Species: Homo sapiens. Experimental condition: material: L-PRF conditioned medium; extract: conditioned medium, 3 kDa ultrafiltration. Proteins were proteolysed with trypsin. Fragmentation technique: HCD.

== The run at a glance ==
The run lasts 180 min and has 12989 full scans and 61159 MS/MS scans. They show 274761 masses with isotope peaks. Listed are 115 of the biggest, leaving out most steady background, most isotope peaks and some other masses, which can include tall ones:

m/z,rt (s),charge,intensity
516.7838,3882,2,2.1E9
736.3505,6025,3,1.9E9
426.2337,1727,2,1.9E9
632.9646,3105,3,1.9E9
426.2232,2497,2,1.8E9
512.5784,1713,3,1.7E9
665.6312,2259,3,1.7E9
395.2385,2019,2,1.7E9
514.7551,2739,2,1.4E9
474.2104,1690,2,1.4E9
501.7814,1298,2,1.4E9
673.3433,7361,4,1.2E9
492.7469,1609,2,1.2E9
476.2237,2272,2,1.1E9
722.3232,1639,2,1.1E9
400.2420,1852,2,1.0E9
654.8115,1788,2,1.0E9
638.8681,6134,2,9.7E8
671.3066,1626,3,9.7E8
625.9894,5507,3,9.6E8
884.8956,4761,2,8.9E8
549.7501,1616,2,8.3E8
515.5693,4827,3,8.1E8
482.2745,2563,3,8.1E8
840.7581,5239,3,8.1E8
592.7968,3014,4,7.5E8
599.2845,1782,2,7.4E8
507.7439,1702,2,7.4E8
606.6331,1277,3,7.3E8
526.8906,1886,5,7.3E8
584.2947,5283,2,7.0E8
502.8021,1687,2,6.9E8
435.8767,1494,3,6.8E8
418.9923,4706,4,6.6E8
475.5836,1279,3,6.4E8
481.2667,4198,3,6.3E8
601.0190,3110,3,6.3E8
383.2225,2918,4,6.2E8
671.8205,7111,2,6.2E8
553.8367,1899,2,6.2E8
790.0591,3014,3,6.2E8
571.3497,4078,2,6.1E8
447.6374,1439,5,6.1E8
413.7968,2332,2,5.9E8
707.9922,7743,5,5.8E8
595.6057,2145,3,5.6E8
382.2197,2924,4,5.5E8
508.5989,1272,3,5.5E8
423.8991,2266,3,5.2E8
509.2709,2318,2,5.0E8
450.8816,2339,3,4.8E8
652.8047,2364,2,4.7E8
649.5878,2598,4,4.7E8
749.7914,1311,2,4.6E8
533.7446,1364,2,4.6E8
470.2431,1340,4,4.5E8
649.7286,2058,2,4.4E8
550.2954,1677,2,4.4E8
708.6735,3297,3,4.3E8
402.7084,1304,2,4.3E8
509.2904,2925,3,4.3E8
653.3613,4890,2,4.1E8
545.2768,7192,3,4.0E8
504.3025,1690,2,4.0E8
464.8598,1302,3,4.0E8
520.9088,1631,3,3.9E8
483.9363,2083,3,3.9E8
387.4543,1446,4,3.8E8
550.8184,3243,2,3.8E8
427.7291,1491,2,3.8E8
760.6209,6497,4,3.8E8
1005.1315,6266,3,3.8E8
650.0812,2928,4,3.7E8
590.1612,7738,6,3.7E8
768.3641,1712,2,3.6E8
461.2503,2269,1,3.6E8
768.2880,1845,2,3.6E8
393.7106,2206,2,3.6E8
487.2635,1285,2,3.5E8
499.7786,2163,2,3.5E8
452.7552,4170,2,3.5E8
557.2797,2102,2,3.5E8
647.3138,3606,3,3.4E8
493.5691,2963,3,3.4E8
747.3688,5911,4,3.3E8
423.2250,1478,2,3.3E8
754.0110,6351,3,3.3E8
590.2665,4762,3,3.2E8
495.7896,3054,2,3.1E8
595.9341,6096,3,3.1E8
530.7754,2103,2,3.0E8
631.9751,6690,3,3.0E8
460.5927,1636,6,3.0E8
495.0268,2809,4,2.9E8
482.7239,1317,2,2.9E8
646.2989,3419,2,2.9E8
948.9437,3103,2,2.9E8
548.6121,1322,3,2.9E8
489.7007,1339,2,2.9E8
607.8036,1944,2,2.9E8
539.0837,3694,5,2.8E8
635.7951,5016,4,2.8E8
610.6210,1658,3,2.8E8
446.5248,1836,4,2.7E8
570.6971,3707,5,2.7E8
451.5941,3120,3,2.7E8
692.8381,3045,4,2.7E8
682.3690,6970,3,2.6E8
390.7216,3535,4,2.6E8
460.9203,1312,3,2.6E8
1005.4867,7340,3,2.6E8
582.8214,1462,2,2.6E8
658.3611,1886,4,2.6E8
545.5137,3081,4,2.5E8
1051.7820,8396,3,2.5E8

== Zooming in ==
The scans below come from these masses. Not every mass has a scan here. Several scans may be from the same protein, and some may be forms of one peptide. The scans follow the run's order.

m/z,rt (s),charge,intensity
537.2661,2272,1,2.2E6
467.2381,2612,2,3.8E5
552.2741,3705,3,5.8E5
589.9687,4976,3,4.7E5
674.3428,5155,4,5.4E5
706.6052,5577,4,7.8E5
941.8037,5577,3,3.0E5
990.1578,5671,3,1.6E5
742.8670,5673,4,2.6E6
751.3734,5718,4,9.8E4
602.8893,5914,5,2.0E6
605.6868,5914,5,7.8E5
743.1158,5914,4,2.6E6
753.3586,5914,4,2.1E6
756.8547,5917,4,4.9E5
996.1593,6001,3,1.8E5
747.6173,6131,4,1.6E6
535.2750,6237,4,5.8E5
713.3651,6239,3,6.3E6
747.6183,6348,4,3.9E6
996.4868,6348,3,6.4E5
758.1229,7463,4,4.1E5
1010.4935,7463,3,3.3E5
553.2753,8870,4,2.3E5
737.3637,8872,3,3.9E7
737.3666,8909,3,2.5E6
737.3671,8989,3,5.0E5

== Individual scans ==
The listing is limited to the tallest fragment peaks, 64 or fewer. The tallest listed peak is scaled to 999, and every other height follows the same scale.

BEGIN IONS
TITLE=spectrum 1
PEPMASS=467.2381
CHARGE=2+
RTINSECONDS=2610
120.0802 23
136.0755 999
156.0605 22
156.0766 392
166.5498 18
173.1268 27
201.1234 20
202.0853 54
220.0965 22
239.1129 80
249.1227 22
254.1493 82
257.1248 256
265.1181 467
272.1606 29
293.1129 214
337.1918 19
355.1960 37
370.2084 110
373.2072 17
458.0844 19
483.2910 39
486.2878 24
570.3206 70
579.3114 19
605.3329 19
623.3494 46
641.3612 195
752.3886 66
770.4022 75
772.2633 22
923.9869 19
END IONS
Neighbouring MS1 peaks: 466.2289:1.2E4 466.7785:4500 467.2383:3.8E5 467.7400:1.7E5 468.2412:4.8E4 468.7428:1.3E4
Candidate sequences:
1. YEASILTH [99%]
From: Fibrinogen gamma chain (FGG, P02679)
Assigned peaks:
- 136.0755: Y immonium
- 265.1181: a2
- 156.0766: y1
- 257.1248: y2
- 293.1129: b2
- 641.3612: y6
- 370.2084: y3
- 254.1493: internal-ASI-H2O
- 239.1129: y2-H2O
- 770.4022: y7
- 570.3206: y5
- 752.3886: y7-H2O
- 623.3494: y6-H2O
- 483.2910: y4
- 272.1606: internal-ASI
- 173.1268: internal-SI-CO
- 201.1234: internal-SI

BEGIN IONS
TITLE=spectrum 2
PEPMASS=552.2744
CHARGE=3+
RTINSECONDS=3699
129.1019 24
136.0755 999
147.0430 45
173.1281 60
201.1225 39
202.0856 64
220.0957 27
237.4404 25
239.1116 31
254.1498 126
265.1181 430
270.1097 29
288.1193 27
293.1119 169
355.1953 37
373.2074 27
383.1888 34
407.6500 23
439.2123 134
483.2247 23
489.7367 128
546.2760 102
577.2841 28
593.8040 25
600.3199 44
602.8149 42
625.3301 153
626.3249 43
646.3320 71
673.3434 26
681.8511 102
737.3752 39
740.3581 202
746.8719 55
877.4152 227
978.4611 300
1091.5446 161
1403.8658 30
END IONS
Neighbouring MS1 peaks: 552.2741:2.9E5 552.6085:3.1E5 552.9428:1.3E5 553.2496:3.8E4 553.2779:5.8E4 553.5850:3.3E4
Relative to scan 1, the neutral mass is about 721.34 Da heavier. Shared peaks include scan 1's b2. Shifted by that mass: that scan's y1 to 877.4152 (y7 here), y2 to 978.4611 (y8 here), y3 to 1091.5446 (y9 here).
Candidate sequences:
1. YEASILTHDSSIRY [99%]
From: Fibrinogen gamma chain (FGG, P02679)
Assigned peaks:
- 136.0755: Y immonium
- 265.1181: a2
- 978.4611: y8
- 877.4152: y7
- 740.3581: y6
- 293.1119: b2
- 1091.5446: y9
- 625.3301: y5
- 439.2123: y7^2
- 489.7367: y8^2
- 546.2760: y9^2
- 681.8511: y12^2
- 646.3320: y11^2
- 173.1281: internal-SI-CO
- 602.8149: y10^2
- 201.1225: internal-SI
- 737.3752: b13^2
- 239.1116: internal-TH
- 270.1097: internal-EAS-H2O
- 288.1193: internal-EAS
- 673.3434: y12-NH3^2
- 593.8040: y10-H2O^2

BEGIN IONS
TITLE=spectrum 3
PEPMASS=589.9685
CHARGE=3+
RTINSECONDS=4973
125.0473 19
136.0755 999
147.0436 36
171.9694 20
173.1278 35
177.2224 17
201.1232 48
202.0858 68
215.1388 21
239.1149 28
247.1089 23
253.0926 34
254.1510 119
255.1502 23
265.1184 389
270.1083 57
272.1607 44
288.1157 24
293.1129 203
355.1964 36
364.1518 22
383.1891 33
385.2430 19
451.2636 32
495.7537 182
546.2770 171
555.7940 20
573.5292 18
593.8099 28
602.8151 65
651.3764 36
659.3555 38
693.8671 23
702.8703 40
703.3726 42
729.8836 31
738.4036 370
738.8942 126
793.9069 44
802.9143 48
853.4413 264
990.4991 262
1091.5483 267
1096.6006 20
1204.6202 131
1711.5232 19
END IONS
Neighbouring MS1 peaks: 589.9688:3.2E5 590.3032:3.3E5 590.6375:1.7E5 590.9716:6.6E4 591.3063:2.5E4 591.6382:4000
Against scan 2, this peptide measures about 113.08 Da heavier. Recurring here: scan 2's b2. Moved by the same mass, divided by the ion's charge: that scan's y5 to 738.4036 (y6 here), y6 to 853.4413 (y7 here), y7 to 990.4991 (y8 here), y7^2 to 495.7537 (y8^2 here), y8 to 1091.5483 (y9 here).
Candidate sequences:
1. YEASILTHDSSIRYL [99%]
From: Fibrinogen gamma chain (FGG, P02679)
Assigned peaks:
- 136.0755: Y immonium
- 265.1184: a2
- 738.4036: y6
- 1091.5483: y9
- 853.4413: y7
- 990.4991: y8
- 293.1129: b2
- 495.7537: y8^2
- 546.2770: y9^2
- 1204.6202: y10
- 254.1510: internal-ASI-H2O
- 602.8151: y10^2
- 270.1083: internal-EAS-H2O
- 802.9143: y14^2
- 201.1232: internal-SI
- 793.9069: y14-H2O^2
- 272.1607: internal-ASI
- 703.3726: y12^2 M+1
- 702.8703: y12^2
- 659.3555: y11^2
- 651.3764: y5
- 173.1278: internal-SI-CO
- 253.0926: internal-HD
- 451.2636: y3
- 729.8836: y13-NH3^2
- 593.8099: y10-H2O^2
- 239.1149: internal-TH
- 288.1157: internal-EAS
- 693.8671: y12-H2O^2
- 364.1518: b3
- 215.1388: internal-LT
- 385.2430: internal-ASIL

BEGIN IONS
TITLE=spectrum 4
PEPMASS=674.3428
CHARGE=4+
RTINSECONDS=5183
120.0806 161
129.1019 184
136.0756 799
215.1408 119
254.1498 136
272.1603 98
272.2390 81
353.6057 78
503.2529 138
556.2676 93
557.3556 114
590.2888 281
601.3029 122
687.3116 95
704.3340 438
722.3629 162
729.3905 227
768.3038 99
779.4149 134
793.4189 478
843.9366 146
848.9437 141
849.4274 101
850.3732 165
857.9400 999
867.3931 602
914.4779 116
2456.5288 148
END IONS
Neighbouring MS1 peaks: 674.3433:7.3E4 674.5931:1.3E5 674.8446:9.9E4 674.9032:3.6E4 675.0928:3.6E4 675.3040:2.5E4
Candidate sequences:
1. ASILTHDSSIRYLQEIYNSNNQK [90%]
From: Fibrinogen gamma chain (FGG, P02679)
Assigned peaks:
- 857.9400: b15^2
- 136.0756: Y immonium
- 867.3931: y7
- 793.4189: b14^2
- 704.3340: y6
- 590.2888: y5
- 729.3905: b13^2
- 129.1019: y1-H2O
- 850.3732: y7-NH3
- 503.2529: y4
- 254.1498: b3-H2O
- 215.1408: internal-LT
- 914.4779: b16^2
- 849.4274: b15-NH3^2
- 272.1603: b3

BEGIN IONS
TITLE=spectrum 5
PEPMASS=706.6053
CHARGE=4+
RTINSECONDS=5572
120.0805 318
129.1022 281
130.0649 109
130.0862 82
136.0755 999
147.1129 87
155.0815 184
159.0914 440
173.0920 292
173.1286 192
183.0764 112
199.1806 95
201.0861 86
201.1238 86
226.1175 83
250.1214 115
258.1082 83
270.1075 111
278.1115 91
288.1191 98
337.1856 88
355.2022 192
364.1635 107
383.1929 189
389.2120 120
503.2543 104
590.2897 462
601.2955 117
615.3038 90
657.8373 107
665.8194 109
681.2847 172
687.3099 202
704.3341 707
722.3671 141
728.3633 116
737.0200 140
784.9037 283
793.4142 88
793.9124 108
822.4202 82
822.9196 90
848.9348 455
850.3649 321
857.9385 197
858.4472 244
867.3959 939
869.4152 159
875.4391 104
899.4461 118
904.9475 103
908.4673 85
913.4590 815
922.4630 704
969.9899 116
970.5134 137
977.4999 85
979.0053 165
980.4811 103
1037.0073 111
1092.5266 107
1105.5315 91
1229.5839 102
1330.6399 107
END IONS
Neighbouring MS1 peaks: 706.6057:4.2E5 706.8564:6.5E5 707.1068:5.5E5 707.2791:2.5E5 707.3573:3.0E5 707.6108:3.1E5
Compared with scan 4, the neutral mass is about 129.05 Da heavier. Shared peaks include scan 4's y4, y5, y6 and y7. Moved by the same mass, divided by the ion's charge: that scan's b13^2 to 793.9124 (b14^2 here), b14^2 to 857.9385 (b15^2 here), b15^2 to 922.4630 (b16^2 here), b16^2 to 979.0053 (b17^2 here).
Candidate sequences:
1. EASILTHDSSIRYLQEIYNSNNQK [99%]
From: Fibrinogen gamma chain (FGG, P02679)
Assigned peaks:
- 136.0755: Y immonium
- 867.3959: y7
- 913.4590: b16-H2O^2
- 704.3341: y6
- 922.4630: b16^2
- 590.2897: y5
- 848.9348: b15-H2O^2
- 850.3649: y7-NH3
- 173.0920: a2
- 784.9037: b14-H2O^2
- 129.1022: y1-H2O
- 858.4472: b15^2 M+1
- 687.3099: y6-NH3
- 857.9385: b15^2
- 173.1286: internal-SI-CO
- 383.1929: b4-H2O
- 979.0053: b17^2
- 737.0200: y18^3
- 389.2120: y3
- 728.3633: b13-H2O^2
- 183.0764: b2-H2O
- 270.1075: b3-H2O
- 793.9124: b14^2
- 1330.6399: b23-NH3^2
- 503.2543: y4
- 980.4811: y8
- 288.1191: b3
- 278.1115: internal-YN
- 147.1129: y1
- 201.1238: internal-SI
- 201.0861: b2
- 258.1082: internal-QE
- 130.0862: y1-NH3

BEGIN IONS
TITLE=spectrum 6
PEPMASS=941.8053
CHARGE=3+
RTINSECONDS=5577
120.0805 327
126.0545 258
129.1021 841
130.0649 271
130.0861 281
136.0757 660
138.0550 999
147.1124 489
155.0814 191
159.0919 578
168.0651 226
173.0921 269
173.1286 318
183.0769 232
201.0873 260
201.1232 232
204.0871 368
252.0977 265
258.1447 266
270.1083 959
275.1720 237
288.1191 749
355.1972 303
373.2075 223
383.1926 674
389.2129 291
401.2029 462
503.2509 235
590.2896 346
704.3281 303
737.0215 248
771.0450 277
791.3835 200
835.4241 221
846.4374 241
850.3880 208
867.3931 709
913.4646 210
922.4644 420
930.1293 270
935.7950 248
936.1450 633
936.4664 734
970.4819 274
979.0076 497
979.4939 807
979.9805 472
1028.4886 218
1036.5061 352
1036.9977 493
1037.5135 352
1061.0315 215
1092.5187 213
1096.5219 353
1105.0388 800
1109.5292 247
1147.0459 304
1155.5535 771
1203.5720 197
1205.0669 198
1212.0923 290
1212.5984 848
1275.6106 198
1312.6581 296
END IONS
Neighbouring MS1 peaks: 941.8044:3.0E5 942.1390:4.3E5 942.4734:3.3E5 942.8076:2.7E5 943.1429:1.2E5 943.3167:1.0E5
Same neutral mass as scan 5, at another charge and at about the same time. The peaks in common include scan 5's b16^2, b17^2, y1, y3, y4, y5, y6 and y7.
Candidate sequences:
1. EASILTHDSSIRYLQEIYNSNNQK [99%]
From: Fibrinogen gamma chain (FGG, P02679)
Assigned peaks:
- 270.1083: b3-H2O
- 129.1021: y1-H2O
- 1105.0388: y18^2
- 1155.5535: y19^2
- 288.1191: b3
- 867.3931: y7
- 383.1926: b4-H2O
- 136.0757: Y immonium
- 979.0076: b17^2
- 147.1124: y1
- 401.2029: b4
- 922.4644: b16^2
- 1096.5219: y18-NH3^2
- 1036.5061: y17^2
- 590.2896: y5
- 173.1286: internal-SI-CO
- 1147.0459: y19-NH3^2
- 704.3281: y6
- 389.2129: y3
- 1212.0923: y20^2
- 130.0861: y1-NH3
- 970.4819: b17-NH3^2
- 173.0921: a2
- 258.1447: y2-NH3
- 201.0873: b2
- 935.7950: precursor-H2O^3
- 1109.5292: y9
- 275.1720: y2
- 503.2509: y4
- 183.0769: b2-H2O
- 201.1232: internal-SI
- 373.2075: a4
- 835.4241: y13^2
- 913.4646: b16-H2O^2
- 1203.5720: y20-NH3^2

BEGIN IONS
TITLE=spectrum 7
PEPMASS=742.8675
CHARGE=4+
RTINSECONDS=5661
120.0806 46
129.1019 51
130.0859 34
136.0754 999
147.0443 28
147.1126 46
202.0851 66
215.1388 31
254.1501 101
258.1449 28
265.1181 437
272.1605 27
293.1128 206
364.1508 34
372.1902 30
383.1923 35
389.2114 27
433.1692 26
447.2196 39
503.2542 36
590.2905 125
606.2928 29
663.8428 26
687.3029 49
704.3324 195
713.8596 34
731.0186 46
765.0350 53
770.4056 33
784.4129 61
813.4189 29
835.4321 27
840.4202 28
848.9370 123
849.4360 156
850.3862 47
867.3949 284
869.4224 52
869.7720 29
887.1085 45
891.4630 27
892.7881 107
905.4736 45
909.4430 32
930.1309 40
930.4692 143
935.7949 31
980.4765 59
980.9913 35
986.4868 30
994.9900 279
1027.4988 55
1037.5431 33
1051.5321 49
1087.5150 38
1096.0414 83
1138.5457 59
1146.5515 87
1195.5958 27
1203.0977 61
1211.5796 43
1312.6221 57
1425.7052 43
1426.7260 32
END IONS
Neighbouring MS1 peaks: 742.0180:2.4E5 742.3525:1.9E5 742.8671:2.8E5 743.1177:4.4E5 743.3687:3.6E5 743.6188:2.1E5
Candidate sequences:
1. YEASILTHD[Dehydrated]SSIRYLQEIYNSNNQK [30%]
2. YEASILTHDSS[Dehydrated]IRYLQEIYNSNNQK [30%]
3. YEASILTHDS[Dehydrated]SIRYLQEIYNSNNQK [30%]
From: Fibrinogen gamma chain (FGG, P02679)
Assigned peaks (top candidate):
- 136.0754: Y immonium
- 265.1181: a2
- 867.3949: y7
- 994.9900: b17^2
- 293.1128: b2
- 704.3324: y6
- 930.4692: b16^2
- 590.2905: y5
- 892.7881: y23^3
- 254.1501: internal-ASI-H2O
- 1146.5515: y19^2
- 1096.0414: y18^2
- 1203.0977: y20^2
- 980.4765: y8
- 1027.4988: y17^2
- 129.1019: y1-H2O
- 687.3029: y6-NH3
- 1051.5321: b18^2
- 731.0186: y18^3
- 147.1126: y1
- 1087.5150: y18-NH3^2
- 503.2542: y4
- 130.0859: y1-NH3
- 364.1508: b3
- 215.1388: internal-LT
- 935.7949: y24^3
- 372.1902: y3-NH3
- 986.4868: b17-NH3^2
- 258.1449: y2-NH3
- 272.1605: internal-ASI
- 389.2114: y3
- 433.1692: b4-H2O

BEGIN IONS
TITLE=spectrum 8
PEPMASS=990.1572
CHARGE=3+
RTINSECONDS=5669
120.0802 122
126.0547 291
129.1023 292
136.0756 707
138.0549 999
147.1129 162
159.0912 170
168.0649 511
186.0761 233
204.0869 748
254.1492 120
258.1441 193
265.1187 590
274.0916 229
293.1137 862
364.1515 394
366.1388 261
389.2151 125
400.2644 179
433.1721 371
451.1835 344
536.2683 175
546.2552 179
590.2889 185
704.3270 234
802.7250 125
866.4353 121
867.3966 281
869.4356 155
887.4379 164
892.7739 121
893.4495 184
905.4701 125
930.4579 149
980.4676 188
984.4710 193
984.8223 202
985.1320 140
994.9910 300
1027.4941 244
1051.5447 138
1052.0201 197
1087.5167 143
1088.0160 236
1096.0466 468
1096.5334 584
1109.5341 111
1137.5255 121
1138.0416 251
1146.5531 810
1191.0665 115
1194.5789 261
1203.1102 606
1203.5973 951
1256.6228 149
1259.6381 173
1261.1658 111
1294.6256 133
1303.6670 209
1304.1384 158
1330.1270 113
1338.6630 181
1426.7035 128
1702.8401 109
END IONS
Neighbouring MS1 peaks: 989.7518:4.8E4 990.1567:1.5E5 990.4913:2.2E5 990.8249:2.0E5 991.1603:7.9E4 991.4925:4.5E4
Candidate sequences:
1. YEASILTHD[Dehydrated]SSIRYLQEIYNSNNQK [30%]
2. YEASILTHDS[Dehydrated]SIRYLQEIYNSNNQK [30%]
3. YEASILTHDSS[Dehydrated]IRYLQEIYNSNNQK [30%]
From: Fibrinogen gamma chain (FGG, P02679)
Assigned peaks (top candidate):
- 293.1137: b2
- 1146.5531: y19^2
- 136.0756: Y immonium
- 1203.1102: y20^2
- 265.1187: a2
- 1096.0466: y18^2
- 364.1515: b3
- 433.1721: b4-H2O
- 451.1835: b4
- 994.9910: b17^2
- 129.1023: y1-H2O
- 867.3966: y7
- 1194.5789: y20-NH3^2
- 1138.0416: y19-NH3^2
- 1027.4941: y17^2
- 1088.0160: y18-NH3^2 M+1
- 704.3270: y6
- 258.1441: y2-NH3
- 984.4710: precursor-NH3^3
- 980.4676: y8
- 590.2889: y5
- 1338.6630: y23^2
- 546.2552: b5-H2O
- 1259.6381: y21^2
- 147.1129: y1
- 930.4579: b16^2
- 1087.5167: y18-NH3^2
- 1051.5447: b18^2
- 1294.6256: y22-NH3^2
- 389.2151: y3
- 866.4353: b15^2
- 1109.5341: y9

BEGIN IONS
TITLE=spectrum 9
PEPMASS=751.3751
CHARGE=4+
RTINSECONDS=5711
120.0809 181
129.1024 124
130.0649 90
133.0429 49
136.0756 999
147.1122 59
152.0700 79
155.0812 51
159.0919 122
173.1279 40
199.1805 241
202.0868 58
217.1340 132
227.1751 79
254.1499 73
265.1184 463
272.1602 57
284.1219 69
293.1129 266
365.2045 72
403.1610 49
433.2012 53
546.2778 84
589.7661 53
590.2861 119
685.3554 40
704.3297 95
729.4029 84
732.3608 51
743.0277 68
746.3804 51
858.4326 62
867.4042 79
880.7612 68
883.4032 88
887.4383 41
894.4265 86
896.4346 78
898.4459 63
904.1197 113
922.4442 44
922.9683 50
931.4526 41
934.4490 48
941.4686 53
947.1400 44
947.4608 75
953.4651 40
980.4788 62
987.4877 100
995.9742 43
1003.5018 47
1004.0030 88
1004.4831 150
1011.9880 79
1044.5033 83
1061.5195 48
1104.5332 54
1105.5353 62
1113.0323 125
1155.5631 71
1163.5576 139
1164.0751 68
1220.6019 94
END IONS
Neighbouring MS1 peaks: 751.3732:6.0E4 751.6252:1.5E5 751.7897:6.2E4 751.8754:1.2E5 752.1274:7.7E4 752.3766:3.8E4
Candidate sequences: unassigned

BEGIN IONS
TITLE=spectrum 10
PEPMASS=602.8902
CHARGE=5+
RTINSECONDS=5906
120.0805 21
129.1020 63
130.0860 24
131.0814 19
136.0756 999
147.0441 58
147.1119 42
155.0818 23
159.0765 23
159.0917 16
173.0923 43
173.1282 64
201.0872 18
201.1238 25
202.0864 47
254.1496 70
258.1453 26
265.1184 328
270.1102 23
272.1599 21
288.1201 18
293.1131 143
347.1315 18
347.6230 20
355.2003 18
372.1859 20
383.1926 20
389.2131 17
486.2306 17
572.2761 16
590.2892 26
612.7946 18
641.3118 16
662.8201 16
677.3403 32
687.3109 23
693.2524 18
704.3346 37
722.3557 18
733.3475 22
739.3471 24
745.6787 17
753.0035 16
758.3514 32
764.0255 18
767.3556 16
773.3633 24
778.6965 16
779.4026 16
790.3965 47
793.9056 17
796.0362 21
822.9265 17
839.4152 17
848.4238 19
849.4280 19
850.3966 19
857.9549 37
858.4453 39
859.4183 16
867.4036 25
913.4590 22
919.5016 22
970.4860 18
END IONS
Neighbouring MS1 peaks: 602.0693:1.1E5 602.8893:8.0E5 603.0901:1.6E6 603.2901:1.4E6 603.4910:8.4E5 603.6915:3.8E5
Candidate sequences:
1. YEASILTHDSSIRYLQEIYNSNNQK + an aluminium ion in place of three protons (+23.958 Da) (site open) [40%]
From: Fibrinogen gamma chain (FGG, P02679), if the peptide is right
Assigned peaks:
- 136.0756: Y immonium
- 265.1184: a2
- 293.1131: b2
- 254.1496: internal-ASI-H2O
- 173.1282: internal-SI-CO
- 129.1020: y1-H2O
- 173.0923: internal-EA-CO
- 147.1119: y1
- 704.3346: y6
- 677.3403: b6
- 590.2892: y5
- 258.1453: y2-NH3
- 201.1238: internal-SI
- 867.4036: y7
- 130.0860: y1-NH3
- 159.0765: internal-AS
- 687.3109: y6-NH3
- 270.1102: internal-EAS-H2O
- 272.1599: internal-ASI
- 372.1859: y3-NH3
- 131.0814: internal-AS-CO
- 201.0872: internal-EA
- 288.1201: internal-EAS
- 389.2131: y3
- 486.2306: y4-NH3
- 572.2761: y5-H2O
- 778.6965: y19^3

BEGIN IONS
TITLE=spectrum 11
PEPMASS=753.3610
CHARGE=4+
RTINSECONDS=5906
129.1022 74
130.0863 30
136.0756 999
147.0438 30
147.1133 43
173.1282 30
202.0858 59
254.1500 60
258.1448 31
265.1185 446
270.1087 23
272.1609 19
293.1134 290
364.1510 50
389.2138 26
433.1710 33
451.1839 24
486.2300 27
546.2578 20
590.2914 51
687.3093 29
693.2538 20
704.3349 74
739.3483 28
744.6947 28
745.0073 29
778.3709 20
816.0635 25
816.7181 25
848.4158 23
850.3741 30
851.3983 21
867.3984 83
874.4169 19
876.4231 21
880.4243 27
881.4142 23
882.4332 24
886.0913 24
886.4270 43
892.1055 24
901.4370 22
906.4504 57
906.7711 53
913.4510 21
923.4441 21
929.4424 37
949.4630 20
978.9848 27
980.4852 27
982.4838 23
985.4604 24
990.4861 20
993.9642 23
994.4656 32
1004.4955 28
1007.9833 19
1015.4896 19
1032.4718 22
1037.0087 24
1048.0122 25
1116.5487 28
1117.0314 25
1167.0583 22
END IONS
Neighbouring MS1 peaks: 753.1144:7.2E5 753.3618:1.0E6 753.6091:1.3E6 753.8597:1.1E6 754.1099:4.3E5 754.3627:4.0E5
Candidate sequences:
1. YEASILTHDSSIRYLQEIYNSNNQK + an aluminium ion in place of three protons (+23.958 Da) (site open) [40%]
From: Fibrinogen gamma chain (FGG, P02679), if the peptide is right
Assigned peaks:
- 136.0756: Y immonium
- 265.1185: a2
- 293.1134: b2
- 867.3984: y7
- 129.1022: y1-H2O
- 704.3349: y6
- 254.1500: internal-ASI-H2O
- 906.7711: y23^3
- 590.2914: y5
- 364.1510: b3
- 147.1133: y1
- 433.1710: b4-H2O
- 258.1448: y2-NH3
- 850.3741: y7-NH3
- 130.0863: y1-NH3
- 745.0073: y18^3
- 687.3093: y6-NH3
- 980.4852: y8
- 486.2300: y4-NH3
- 389.2138: y3
- 1117.0314: y18^2
- 451.1839: b4
- 546.2578: b5-H2O
- 272.1609: internal-ASI

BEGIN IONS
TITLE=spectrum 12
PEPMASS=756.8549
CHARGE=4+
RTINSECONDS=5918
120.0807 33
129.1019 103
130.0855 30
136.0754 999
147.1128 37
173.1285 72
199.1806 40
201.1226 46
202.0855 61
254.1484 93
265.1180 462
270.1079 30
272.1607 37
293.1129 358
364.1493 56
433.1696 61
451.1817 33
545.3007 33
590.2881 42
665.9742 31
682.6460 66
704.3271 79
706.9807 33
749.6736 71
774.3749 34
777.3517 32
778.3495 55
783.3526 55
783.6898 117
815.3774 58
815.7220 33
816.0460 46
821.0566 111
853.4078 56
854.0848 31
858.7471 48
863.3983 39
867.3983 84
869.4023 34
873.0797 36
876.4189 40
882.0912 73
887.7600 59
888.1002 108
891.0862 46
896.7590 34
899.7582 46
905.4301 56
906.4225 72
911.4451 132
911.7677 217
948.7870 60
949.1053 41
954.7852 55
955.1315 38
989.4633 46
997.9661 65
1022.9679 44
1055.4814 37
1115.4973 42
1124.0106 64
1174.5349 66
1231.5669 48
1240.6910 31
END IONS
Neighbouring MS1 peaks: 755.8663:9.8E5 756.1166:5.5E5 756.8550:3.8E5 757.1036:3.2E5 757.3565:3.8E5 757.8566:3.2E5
Compared with scan 6, the neutral mass is about 201.00 Da heavier. The peaks in common include scan 6's y1, y5, y6 and y7. Moved by the same mass, divided by the ion's charge: that scan's b16^2 to 1022.9679 (b17^2 here).
Candidate sequences:
1. YEASILTHDSSIRYLQEIYNSNNQK with a calcium ion in place of two protons (+37.947 Da) (unlocalised) [90%]
From: Fibrinogen gamma chain (FGG, P02679)
Assigned peaks:
- 136.0754: Y immonium
- 265.1180: a2
- 293.1129: b2
- 911.4451: y23^3
- 783.6898: y19^3 M+1
- 821.0566: y20^3
- 888.1002: y22^3 M+1
- 129.1019: y1-H2O
- 254.1484: internal-ASI-H2O
- 867.3983: y7
- 704.3271: y6
- 173.1285: internal-SI-CO
- 749.6736: y18^3
- 1174.5349: y19^2
- 997.9661: y16^2
- 1124.0106: y18^2
- 433.1696: b4-H2O
- 887.7600: y22^3
- 364.1493: b3
- 783.3526: y19^3
- 858.7471: y21^3
- 989.4633: y16-NH3^2
- 201.1226: internal-SI
- 1022.9679: b17^2
- 590.2881: y5
- 1115.4973: y18-NH3^2
- 1055.4814: y17^2
- 147.1128: y1
- 272.1607: internal-ASI
- 774.3749: b19^3
- 451.1817: b4
- 130.0855: y1-NH3

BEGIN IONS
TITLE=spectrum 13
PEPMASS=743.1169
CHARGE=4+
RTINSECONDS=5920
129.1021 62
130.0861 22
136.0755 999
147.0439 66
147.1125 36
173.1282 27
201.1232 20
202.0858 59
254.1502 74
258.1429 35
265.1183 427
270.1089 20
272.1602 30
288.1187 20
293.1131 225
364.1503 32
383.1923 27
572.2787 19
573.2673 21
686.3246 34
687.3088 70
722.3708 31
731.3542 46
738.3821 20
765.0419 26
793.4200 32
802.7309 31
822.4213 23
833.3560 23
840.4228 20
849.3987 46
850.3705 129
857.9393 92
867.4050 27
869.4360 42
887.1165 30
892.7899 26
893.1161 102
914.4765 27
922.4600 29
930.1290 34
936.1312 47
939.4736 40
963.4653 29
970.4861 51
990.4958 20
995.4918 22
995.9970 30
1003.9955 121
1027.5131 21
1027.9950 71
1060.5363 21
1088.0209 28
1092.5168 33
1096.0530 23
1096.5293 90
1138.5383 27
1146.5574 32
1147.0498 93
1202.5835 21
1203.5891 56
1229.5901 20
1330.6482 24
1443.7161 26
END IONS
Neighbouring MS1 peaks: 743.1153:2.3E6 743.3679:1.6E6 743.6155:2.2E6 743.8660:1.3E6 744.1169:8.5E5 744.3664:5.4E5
Candidate sequences:
1. YEASILTHDSSIRYLQEIYNSN[Ammonia-loss]NQK [10%]
2. YEASILTHDSSIRYLQEIYNSNN[Ammonia-loss]QK [10%]
3. YEASILTHDSSIRYLQEIYNSNNQ[Ammonia-loss]K [10%]
4. YEASILTHDSSIRYLQEIYN[Ammonia-loss]SNNQK [5%]
From: Fibrinogen gamma chain (FGG, P02679), if the peptide is right
Assigned peaks (top candidate):
- 136.0755: Y immonium
- 265.1183: a2
- 293.1131: b2
- 850.3705: y7
- 1003.9955: b17^2
- 893.1161: y23^3
- 1147.0498: y19^2
- 1096.5293: y18^2
- 254.1502: internal-ASI-H2O
- 1027.9950: y17^2
- 687.3088: y6
- 129.1021: y1-H2O
- 1203.5891: y20^2
- 970.4861: y16^2
- 936.1312: y24^3
- 731.3542: y18^3
- 869.4360: y22^3
- 939.4736: b16^2
- 147.1125: y1
- 258.1429: y2-NH3
- 1092.5168: y9
- 364.1503: b3
- 802.7309: y20^3
- 995.9970: b17-NH3^2 M+1
- 272.1602: internal-ASI
- 963.4653: y8
- 1088.0209: y18-NH3^2
- 173.1282: internal-SI-CO
- 1138.5383: y19-NH3^2
- 765.0419: y19^3
- 1330.6482: y23-NH3^2
- 833.3560: y7-NH3
- 995.4918: b17-NH3^2
- 130.0861: y1-NH3
- 1060.5363: b18^2
- 573.2673: y5
- 840.4228: y21^3
- 288.1187: internal-EAS
- 270.1089: internal-EAS-H2O
- 201.1232: internal-SI

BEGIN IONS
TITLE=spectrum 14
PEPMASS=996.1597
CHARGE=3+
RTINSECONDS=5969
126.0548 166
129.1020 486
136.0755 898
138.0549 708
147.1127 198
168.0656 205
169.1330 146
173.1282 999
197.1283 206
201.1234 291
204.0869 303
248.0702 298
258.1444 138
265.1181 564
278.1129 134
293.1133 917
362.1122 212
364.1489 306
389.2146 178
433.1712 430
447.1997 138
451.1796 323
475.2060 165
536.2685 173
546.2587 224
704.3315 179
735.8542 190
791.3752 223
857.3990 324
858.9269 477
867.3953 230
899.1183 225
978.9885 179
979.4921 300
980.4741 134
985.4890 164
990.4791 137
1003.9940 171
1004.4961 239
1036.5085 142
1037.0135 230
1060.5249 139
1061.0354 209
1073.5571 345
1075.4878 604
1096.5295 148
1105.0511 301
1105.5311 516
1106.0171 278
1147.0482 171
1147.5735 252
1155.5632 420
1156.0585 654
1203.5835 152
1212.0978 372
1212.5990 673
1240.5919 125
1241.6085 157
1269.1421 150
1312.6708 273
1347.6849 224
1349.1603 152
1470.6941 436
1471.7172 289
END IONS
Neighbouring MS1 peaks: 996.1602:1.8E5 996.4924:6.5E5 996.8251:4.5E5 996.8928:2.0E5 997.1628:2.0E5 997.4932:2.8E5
Compared with scan 12, this peptide measures about 37.93 Da lighter. The peaks in common include scan 12's b2, b3, b4, y1, y6 and y7. Shifted by that mass, divided by the ion's charge: scan 12's b17^2 to 1003.9940, y16^2 to 978.9885, y17^2 to 1036.5085, y18^2 to 1105.0511, y19^2 to 1155.5632.
Candidate sequences:
1. YEASILTHDSSIRYLQEIYNSNNQK [99%]
From: Fibrinogen gamma chain (FGG, P02679)
Assigned peaks:
- 293.1133: b2
- 136.0755: Y immonium
- 1212.5990: y20^2 M+1
- 1156.0585: y19^2 M+1
- 265.1181: a2
- 129.1020: y1-H2O
- 433.1712: b4-H2O
- 1155.5632: y19^2
- 1212.0978: y20^2
- 451.1796: b4
- 364.1489: b3
- 1105.0511: y18^2
- 979.4921: y16^2 M+1
- 1004.4961: b17^2 M+1
- 867.3953: y7
- 1037.0135: y17^2 M+1
- 546.2587: b5-H2O
- 1347.6849: y23^2
- 1061.0354: b18^2 M+1
- 147.1127: y1
- 978.9885: y16^2
- 704.3315: y6
- 389.2146: y3
- 1147.0482: y19-NH3^2
- 1003.9940: b17^2
- 1203.5835: y20-NH3^2
- 1096.5295: y18-NH3^2
- 1036.5085: y17^2
- 1060.5249: b18^2
- 258.1444: y2-NH3
- 990.4791: precursor-NH3^3
- 980.4741: y8

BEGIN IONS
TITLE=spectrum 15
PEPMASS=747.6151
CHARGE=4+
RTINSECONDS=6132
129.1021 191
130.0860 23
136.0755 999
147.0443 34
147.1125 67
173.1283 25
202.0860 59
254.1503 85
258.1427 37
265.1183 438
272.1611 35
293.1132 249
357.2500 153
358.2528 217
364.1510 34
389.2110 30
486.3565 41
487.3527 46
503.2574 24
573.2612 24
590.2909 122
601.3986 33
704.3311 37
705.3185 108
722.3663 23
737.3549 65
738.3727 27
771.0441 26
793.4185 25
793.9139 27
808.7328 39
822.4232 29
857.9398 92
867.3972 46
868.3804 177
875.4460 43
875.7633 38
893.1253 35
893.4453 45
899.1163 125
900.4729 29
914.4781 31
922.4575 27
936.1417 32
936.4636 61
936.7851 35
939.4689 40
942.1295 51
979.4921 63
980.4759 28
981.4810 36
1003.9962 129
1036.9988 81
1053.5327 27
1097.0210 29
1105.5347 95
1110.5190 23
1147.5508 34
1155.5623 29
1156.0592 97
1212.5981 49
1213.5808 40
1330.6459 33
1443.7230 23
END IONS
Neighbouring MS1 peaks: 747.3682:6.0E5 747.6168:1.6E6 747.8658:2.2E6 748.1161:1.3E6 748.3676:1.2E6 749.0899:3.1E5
Against scan 14, this peptide measures about 0.97 Da heavier. The peaks in common include scan 14's b2, b3, b17^2, y1 and y3. Moved by the same mass, divided by the ion's charge: that scan's y6 to 705.3185, y7 to 868.3804, y16^2 to 979.4921, y17^2 to 1036.9988, y18^2 to 1105.5347.
Candidate sequences:
1. YEASILTHDSSIRYLQEIYN[Deamidated]SNNQK [98%]
From: Fibrinogen gamma chain (FGG, P02679)
Assigned peaks:
- 136.0755: Y immonium
- 265.1183: a2
- 293.1132: b2
- 129.1021: y1-H2O
- 868.3804: y7
- 1003.9962: b17^2
- 899.1163: y23^3
- 590.2909: y5
- 705.3185: y6
- 1156.0592: y19^2
- 1105.5347: y18^2
- 254.1503: internal-ASI-H2O
- 1036.9988: y17^2
- 147.1125: y1
- 737.3549: y18^3
- 979.4921: y16^2
- 942.1295: y24^3
- 1212.5981: y20^2
- 875.4460: b15^2
- 939.4689: b16^2
- 808.7328: y20^3
- 258.1427: y2-NH3
- 272.1611: internal-ASI
- 1147.5508: y19-NH3^2
- 364.1510: b3
- 389.2110: y3
- 1097.0210: y18-NH3^2
- 771.0441: y19^3
- 503.2574: y4
- 573.2612: y5-NH3
- 1110.5190: y9
- 130.0860: y1-NH3

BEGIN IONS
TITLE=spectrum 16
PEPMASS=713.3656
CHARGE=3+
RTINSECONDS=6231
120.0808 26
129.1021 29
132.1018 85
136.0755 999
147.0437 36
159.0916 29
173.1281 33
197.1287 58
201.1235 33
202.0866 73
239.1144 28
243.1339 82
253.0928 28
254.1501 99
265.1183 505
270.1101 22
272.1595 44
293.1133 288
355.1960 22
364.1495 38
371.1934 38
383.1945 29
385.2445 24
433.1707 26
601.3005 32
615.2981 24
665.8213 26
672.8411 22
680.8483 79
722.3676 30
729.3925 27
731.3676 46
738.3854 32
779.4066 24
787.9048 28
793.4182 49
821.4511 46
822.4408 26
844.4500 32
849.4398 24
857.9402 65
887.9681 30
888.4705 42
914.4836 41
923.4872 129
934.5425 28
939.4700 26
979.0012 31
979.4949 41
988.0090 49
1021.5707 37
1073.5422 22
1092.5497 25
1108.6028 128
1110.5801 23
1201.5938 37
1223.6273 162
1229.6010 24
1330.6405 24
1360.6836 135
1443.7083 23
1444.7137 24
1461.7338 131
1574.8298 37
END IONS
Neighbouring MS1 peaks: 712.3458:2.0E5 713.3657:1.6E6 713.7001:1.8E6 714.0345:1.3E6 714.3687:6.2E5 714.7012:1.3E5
Compared with scan 3, this peptide measures about 370.19 Da heavier. Shared peaks include that scan's b2 and b3. Shifted by that mass: scan 3's y3 to 821.4511 (y6 here), y5 to 1021.5707 (y8 here), y6 to 1108.6028 (y9 here), y7 to 1223.6273 (y10 here), y8 to 1360.6836 (y11 here).
Candidate sequences:
1. YEASILTHDSSIRYLQEI [99%]
From: Fibrinogen gamma chain (FGG, P02679)
Assigned peaks:
- 136.0755: Y immonium
- 265.1183: a2
- 293.1133: b2
- 1223.6273: y10
- 1360.6836: y11
- 1461.7338: y12
- 923.4872: y16^2
- 1108.6028: y9
- 254.1501: internal-ASI-H2O
- 132.1018: y1
- 243.1339: y2-H2O
- 680.8483: y11^2
- 988.0090: y17^2
- 821.4511: y6
- 731.3676: y12^2
- 272.1595: internal-ASI
- 888.4705: y15^2 M+1
- 979.4949: y17-NH3^2
- 914.4836: y16-H2O^2
- 371.1934: y3-H2O
- 364.1495: b3
- 1021.5707: y8
- 1574.8298: y13
- 173.1281: internal-SI-CO
- 201.1235: internal-SI
- 844.4500: y14^2
- 979.0012: y17-H2O^2
- 887.9681: y15^2
- 722.3676: y12-H2O^2
- 253.0928: internal-HD
- 787.9048: y13^2
- 239.1144: internal-TH
- 934.5425: y7
- 939.4700: b16^2
- 433.1707: b4-H2O
- 1444.7137: y12-NH3
- 385.2445: internal-ASIL
- 779.4066: y13-NH3^2
- 1443.7083: y12-H2O

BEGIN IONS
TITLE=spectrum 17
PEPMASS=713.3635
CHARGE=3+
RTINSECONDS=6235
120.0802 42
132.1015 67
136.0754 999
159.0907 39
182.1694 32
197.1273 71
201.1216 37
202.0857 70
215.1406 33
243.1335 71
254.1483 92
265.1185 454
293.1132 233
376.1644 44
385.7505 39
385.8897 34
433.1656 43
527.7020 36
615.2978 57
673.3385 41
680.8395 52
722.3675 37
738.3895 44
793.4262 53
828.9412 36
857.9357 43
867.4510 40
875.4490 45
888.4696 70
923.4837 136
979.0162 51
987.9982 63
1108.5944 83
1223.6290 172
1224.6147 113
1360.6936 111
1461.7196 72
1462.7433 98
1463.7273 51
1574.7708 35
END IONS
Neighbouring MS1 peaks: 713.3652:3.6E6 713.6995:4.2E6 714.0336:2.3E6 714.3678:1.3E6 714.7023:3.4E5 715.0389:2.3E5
Same precursor as scan 16 and at about the same time. Shared peaks include scan 16's y1, y9, y10, y11, y11^2, y12, y16^2 and y17^2.
Candidate sequences:
1. YEASILTHDSSIRYLQEI [90%]
From: Fibrinogen gamma chain (FGG, P02679)
Assigned peaks:
- 136.0754: Y immonium
- 265.1185: a2
- 293.1132: b2
- 1223.6290: y10
- 923.4837: y16^2
- 1360.6936: y11
- 1108.5944: y9
- 1461.7196: y12
- 243.1335: y2-H2O
- 132.1015: y1
- 987.9982: y17^2
- 680.8395: y11^2
- 979.0162: y17-H2O^2
- 875.4490: b15^2
- 433.1656: b4-H2O
- 201.1216: internal-SI
- 722.3675: y12-H2O^2

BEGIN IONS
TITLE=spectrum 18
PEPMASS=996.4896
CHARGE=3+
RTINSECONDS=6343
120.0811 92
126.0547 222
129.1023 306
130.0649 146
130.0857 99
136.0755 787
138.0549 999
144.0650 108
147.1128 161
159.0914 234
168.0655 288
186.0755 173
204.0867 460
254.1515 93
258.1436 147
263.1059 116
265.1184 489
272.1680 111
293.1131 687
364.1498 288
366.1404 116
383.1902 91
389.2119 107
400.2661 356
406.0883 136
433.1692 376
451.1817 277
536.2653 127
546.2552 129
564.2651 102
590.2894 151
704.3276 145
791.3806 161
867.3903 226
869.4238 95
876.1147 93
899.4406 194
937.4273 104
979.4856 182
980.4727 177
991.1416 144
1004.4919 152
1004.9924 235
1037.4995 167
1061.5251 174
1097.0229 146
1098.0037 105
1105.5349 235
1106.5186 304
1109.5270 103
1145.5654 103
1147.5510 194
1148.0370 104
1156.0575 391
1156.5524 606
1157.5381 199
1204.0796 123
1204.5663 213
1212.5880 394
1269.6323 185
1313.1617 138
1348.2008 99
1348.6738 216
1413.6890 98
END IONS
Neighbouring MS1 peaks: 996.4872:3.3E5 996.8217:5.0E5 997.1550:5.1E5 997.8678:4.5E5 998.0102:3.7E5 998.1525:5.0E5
The same neutral mass as scan 15, at another charge, but 4 min later. A modification may sit on another residue here, which would move the fragments between the two sites. Shared peaks include scan 15's b3, y1, y3, y5, y16^2, y18^2, y19^2 and y20^2.
Candidate sequences:
1. YEASILTHDSSIRYLQ[Deamidated]EIYNSNNQK [90%]
From: Fibrinogen gamma chain (FGG, P02679)
Assigned peaks:
- 136.0755: Y immonium
- 293.1131: b2
- 1156.5524: y19^2 M+1
- 265.1184: a2
- 1212.5880: y20^2
- 1156.0575: y19^2
- 433.1692: b4-H2O
- 129.1023: y1-H2O
- 364.1498: b3
- 451.1817: b4
- 1105.5349: y18^2
- 1004.9924: b17^2 M+1
- 867.3903: y7
- 1204.5663: b11
- 1147.5510: y19-NH3^2
- 979.4856: y16^2
- 980.4727: y8
- 147.1128: y1
- 1004.4919: b17^2
- 590.2894: y5
- 258.1436: y2-NH3
- 1097.0229: y18-NH3^2
- 704.3276: y6
- 546.2552: b5-H2O
- 1204.0796: y20-NH3^2
- 389.2119: y3
- 1109.5270: y9
- 564.2651: b5
- 130.0857: y1-NH3

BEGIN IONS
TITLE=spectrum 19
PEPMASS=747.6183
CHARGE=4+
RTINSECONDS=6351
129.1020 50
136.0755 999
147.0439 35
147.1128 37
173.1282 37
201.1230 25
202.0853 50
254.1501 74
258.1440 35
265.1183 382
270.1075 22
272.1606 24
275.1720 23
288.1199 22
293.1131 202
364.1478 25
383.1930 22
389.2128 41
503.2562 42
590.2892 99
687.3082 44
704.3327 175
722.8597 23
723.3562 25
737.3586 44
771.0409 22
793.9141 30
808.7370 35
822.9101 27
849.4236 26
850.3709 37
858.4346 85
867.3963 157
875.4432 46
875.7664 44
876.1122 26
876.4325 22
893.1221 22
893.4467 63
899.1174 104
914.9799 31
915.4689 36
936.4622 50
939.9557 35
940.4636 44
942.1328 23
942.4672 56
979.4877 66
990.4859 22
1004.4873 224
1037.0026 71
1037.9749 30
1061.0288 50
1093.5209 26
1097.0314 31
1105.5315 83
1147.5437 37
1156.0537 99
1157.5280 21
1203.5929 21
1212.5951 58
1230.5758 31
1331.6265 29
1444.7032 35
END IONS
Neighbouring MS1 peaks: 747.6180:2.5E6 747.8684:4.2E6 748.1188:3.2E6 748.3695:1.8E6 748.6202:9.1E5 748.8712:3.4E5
The same neutral mass as scan 18, in a different charge state and at about the same time. Recurring here: scan 18's y3, y5, y6, y7, y16^2, y18^2, y19^2 and y20^2.
Candidate sequences:
1. YEASILTHDSSIRYLQ[Deamidated]EIYNSNNQK [98%]
From: Fibrinogen gamma chain (FGG, P02679)
Assigned peaks:
- 136.0755: Y immonium
- 265.1183: a2
- 1004.4873: b17^2
- 293.1131: b2
- 704.3327: y6
- 867.3963: y7
- 899.1174: y23^3
- 1156.0537: y19^2
- 590.2892: y5
- 1105.5315: y18^2
- 254.1501: internal-ASI-H2O
- 1037.0026: y17^2
- 979.4877: y16^2
- 1212.5951: y20^2
- 942.4672: y24^3 M+1
- 129.1020: y1-H2O
- 1061.0288: b18^2
- 875.4432: b15^2
- 940.4636: b16^2 M+1
- 687.3082: y6-NH3
- 503.2562: y4
- 389.2128: y3
- 1147.5437: y19-NH3^2
- 850.3709: y7-NH3
- 147.1128: y1
- 173.1282: internal-SI-CO
- 915.4689: b8
- 258.1440: y2-NH3
- 939.9557: b16^2
- 808.7370: y20^3
- 364.1478: b3
- 201.1230: internal-SI
- 272.1606: internal-ASI
- 942.1328: y24^3
- 275.1720: y2
- 288.1199: internal-EAS
- 771.0409: y19^3
- 270.1075: internal-EAS-H2O
- 1203.5929: y20-H2O^2

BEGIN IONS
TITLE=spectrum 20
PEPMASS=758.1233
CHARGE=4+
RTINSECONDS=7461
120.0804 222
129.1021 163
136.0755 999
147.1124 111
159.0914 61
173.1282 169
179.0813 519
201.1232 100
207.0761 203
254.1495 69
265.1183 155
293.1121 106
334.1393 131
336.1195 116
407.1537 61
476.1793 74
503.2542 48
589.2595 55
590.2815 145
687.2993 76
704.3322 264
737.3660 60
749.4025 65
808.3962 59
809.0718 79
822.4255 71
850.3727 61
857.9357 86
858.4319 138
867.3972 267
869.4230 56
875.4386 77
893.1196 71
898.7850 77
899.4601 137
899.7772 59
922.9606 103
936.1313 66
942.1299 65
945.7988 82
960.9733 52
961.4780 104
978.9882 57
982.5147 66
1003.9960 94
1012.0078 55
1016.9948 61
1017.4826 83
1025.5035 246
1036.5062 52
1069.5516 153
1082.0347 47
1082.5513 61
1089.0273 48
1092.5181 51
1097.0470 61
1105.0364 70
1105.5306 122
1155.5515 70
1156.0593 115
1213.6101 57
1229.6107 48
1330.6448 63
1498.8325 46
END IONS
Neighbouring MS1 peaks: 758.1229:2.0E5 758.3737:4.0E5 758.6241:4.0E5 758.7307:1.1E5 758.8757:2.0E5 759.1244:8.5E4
Against scan 14, the neutral mass is about 43.01 Da heavier. The peaks in common include scan 14's y1, y6, y7, y16^2, y17^2, y18^2 and y19^2. Moved by the same mass, divided by the ion's charge: that scan's b2 to 336.1195, b3 to 407.1537, b17^2 to 1025.5035, b18^2 to 1082.0347.
Candidate sequences:
1. [Carbamyl]-YEASILTHDSSIRYLQEIYNSNNQK [85%]
From: Fibrinogen gamma chain (FGG, P02679)
Assigned peaks:
- 136.0755: Y immonium
- 179.0813: a1
- 867.3972: y7
- 704.3322: y6
- 1025.5035: b17^2
- 207.0761: b1
- 173.1282: internal-SI-CO
- 129.1021: y1-H2O
- 590.2815: y5
- 1105.5306: y18^2 M+1
- 336.1195: b2
- 1156.0593: y19^2 M+1
- 147.1124: y1
- 961.4780: b16^2 M+1
- 201.1232: internal-SI
- 898.7850: y23^3
- 687.2993: y6-NH3
- 476.1793: b4-H2O
- 1155.5515: y19^2
- 1105.0364: y18^2
- 850.3727: y7-NH3
- 407.1537: b3
- 1016.9948: b17-NH3^2
- 808.3962: y20^3
- 978.9882: y16^2
- 589.2595: b5-H2O
- 1036.5062: y17^2
- 960.9733: b16^2
- 503.2542: y4
- 1082.0347: b18^2

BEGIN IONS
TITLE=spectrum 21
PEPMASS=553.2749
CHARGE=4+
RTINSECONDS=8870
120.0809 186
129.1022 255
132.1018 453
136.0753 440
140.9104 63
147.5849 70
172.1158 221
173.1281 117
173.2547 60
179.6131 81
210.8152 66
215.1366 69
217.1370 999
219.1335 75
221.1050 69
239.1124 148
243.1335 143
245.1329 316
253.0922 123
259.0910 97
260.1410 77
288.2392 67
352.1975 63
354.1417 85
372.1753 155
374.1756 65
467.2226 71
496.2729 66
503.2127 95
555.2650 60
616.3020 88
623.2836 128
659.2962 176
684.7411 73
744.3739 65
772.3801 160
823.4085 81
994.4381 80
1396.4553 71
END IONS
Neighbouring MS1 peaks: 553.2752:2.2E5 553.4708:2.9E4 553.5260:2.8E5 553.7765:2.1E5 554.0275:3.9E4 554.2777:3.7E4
Candidate sequences:
1. MLEEIMKYEASILTHDSSI [90%]
From: Fibrinogen gamma chain (FGG, P02679)
Assigned peaks:
- 217.1370: a2
- 132.1018: y1
- 136.0753: Y immonium
- 245.1329: b2
- 659.2962: y6
- 772.3801: y7
- 372.1753: internal-LEE
- 239.1124: internal-TH
- 243.1335: internal-LE
- 253.0922: internal-HD
- 259.0910: internal-EE
- 503.2127: b4
- 616.3020: b5
- 354.1417: internal-THD
- 260.1410: internal-MK
- 219.1335: y2
- 467.2226: internal-LTHD
- 221.1050: internal-TH-H2O
- 215.1366: internal-LT
- 374.1756: b3
- 352.1975: internal-LTH

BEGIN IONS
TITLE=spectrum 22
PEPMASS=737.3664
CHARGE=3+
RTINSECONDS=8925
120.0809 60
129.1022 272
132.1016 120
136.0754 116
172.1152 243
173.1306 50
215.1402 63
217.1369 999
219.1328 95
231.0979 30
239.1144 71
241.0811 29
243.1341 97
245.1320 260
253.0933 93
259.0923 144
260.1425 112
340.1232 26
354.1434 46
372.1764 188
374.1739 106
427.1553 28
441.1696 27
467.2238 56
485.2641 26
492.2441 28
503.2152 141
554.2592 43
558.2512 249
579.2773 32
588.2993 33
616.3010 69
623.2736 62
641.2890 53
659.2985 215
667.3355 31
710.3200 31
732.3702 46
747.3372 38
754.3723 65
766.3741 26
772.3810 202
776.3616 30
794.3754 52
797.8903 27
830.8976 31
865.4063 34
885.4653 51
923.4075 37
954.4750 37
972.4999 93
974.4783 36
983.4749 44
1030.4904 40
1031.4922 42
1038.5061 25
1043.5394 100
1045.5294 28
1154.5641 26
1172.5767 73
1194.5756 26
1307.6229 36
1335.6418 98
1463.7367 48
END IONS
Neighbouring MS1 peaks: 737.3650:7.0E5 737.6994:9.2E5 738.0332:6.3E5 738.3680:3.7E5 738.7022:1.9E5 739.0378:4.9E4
The same neutral mass as scan 21, in a different charge state. The peaks in common include that scan's b2, b3, b4, b5, y1, y2, y6 and y7.
Candidate sequences:
1. MLEEIMKYEASILTHDSSI [99%]
From: Fibrinogen gamma chain (FGG, P02679)
Assigned peaks:
- 217.1369: a2
- 245.1320: b2
- 558.2512: y5
- 659.2985: y6
- 772.3810: y7
- 372.1764: internal-LEE
- 259.0923: internal-EE
- 503.2152: b4
- 132.1016: y1
- 136.0754: Y immonium
- 260.1425: internal-MK
- 374.1739: b3
- 1043.5394: y10
- 1335.6418: y12
- 243.1341: internal-LE
- 219.1328: y2
- 253.0933: internal-HD
- 972.4999: y9
- 1172.5767: y11
- 239.1144: internal-TH
- 616.3010: b5
- 754.3723: y7-H2O
- 215.1402: internal-LT
- 467.2238: internal-LTHD
- 641.2890: y6-H2O
- 885.4653: y8
- 1463.7367: y13
- 732.3702: y13^2
- 983.4749: y17^2
- 747.3372: b6
- 974.4783: y17-H2O^2
- 231.0979: internal-EE-CO
- 241.0811: internal-EE-H2O
- 427.1553: internal-HDSS
- 492.2441: internal-KYEA
- 441.1696: internal-THDS
- 797.8903: y14^2
- 1154.5641: y11-H2O
- 340.1232: internal-HDS
- 1038.5061: b8

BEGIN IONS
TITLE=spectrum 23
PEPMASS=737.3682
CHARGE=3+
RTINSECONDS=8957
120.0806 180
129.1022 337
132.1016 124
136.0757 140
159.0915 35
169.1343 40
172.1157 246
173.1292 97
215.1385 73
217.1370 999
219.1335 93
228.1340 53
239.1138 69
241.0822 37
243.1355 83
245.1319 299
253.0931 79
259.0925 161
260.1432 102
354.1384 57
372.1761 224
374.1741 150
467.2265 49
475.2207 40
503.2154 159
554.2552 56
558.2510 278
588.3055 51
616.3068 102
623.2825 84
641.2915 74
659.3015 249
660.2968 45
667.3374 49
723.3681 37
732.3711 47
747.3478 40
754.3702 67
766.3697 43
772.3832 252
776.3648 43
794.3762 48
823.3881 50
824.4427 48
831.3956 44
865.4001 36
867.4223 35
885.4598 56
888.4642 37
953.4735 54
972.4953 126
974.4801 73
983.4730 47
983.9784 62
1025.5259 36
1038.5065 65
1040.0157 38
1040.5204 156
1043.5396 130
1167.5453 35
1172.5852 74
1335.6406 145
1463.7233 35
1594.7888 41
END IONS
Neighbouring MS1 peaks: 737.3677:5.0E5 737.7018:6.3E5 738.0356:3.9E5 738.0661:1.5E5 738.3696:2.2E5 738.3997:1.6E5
The same precursor as scan 22. Recurring here: that scan's y8, y9, y10, y11, y12, y13, y13^2 and y17^2.
Candidate sequences:
1. MLEEIMKYEASILTHDSSI [90%]
From: Fibrinogen gamma chain (FGG, P02679)
Assigned peaks:
- 217.1370: a2
- 245.1319: b2
- 558.2510: y5
- 772.3832: y7
- 659.3015: y6
- 372.1761: internal-LEE
- 259.0925: internal-EE
- 503.2154: b4
- 374.1741: b3
- 1335.6406: y12
- 136.0757: Y immonium
- 1043.5396: y10
- 972.4953: y9
- 132.1016: y1
- 616.3068: b5
- 260.1432: internal-MK
- 219.1335: y2
- 243.1355: internal-LE
- 253.0931: internal-HD
- 641.2915: y6-H2O
- 1172.5852: y11
- 974.4801: y17-H2O^2
- 215.1385: internal-LT
- 239.1138: internal-TH
- 754.3702: y7-H2O
- 1038.5065: b8
- 983.9784: y17^2 M+1
- 354.1384: internal-THD
- 885.4598: y8
- 588.3055: a5
- 467.2265: internal-LTHD
- 732.3711: y13^2
- 983.4730: y17^2
- 1594.7888: y14
- 475.2207: a4
- 747.3478: b6
- 1040.0157: y18^2
- 723.3681: y13-H2O^2
- 241.0822: internal-EE-H2O
- 1025.5259: y10-H2O
- 1463.7233: y13
- 1167.5453: b9

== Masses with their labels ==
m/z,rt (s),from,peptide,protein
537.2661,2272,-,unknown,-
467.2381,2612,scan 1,YEASILTH,FGG
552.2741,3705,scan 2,YEASILTHDSSIRY,FGG
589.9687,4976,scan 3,YEASILTHDSSIRYL,FGG
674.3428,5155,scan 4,ASILTHDSSIRYLQEIYNSNNQK,FGG
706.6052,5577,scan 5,EASILTHDSSIRYLQEIYNSNNQK,FGG
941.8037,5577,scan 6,EASILTHDSSIRYLQEIYNSNNQK,FGG
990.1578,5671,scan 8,YEASILTHD[Dehydrated]SSIRYLQEIYNSNNQK (site uncertain),FGG
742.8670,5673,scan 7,YEASILTHD[Dehydrated]SSIRYLQEIYNSNNQK (site uncertain),FGG
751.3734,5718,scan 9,unknown,-
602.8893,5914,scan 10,YEASILTHDSSIRYLQEIYNSNNQK with an aluminium ion in place of three protons (+23.958 Da); the site is not settled (only a guess),"FGG, if the peptide is right"
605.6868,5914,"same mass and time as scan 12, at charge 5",YEASILTHDSSIRYLQEIYNSNNQK with a calcium ion in place of two protons (+37.947 Da) (unlocalised),FGG
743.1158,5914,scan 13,YEASILTHDSSIRYLQEIYNSN[Ammonia-loss]NQK (only a guess),"FGG, if the peptide is right"
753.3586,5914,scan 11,"YEASILTHDSSIRYLQEIYNSNNQK and an aluminium ion in place of three protons (+23.958 Da), position not fixed by the fragments (only a guess)","FGG, if the peptide is right"
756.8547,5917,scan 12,YEASILTHDSSIRYLQEIYNSNNQK with a calcium ion in place of two protons (+37.947 Da); the site is not settled,FGG
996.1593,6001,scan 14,YEASILTHDSSIRYLQEIYNSNNQK,FGG
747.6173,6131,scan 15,YEASILTHDSSIRYLQEIYN[Deamidated]SNNQK,FGG
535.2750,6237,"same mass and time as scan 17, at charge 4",YEASILTHDSSIRYLQEI,FGG
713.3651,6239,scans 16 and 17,YEASILTHDSSIRYLQEI,FGG
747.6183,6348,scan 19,YEASILTHDSSIRYLQ[Deamidated]EIYNSNNQK,FGG
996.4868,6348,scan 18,YEASILTHDSSIRYLQ[Deamidated]EIYNSNNQK,FGG
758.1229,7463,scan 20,[Carbamyl]-YEASILTHDSSIRYLQEIYNSNNQK,FGG
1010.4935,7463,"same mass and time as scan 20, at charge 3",[Carbamyl]-YEASILTHDSSIRYLQEIYNSNNQK,FGG
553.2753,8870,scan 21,MLEEIMKYEASILTHDSSI,FGG
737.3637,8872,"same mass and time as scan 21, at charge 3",MLEEIMKYEASILTHDSSI,FGG
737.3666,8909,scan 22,MLEEIMKYEASILTHDSSI,FGG
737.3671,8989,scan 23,MLEEIMKYEASILTHDSSI,FGG

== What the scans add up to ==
- Scans 1, 2, 3, 4, 5, 6, 7, 8, 12, 14, 15, 16, 17, 18, 19, 20, 21, 22 and 23: 8 peptides of Fibrinogen gamma chain (FGG, P02679). These scans cover residues 115-146 of its 453 residues. Scans 10, 11 and 13 may belong here too.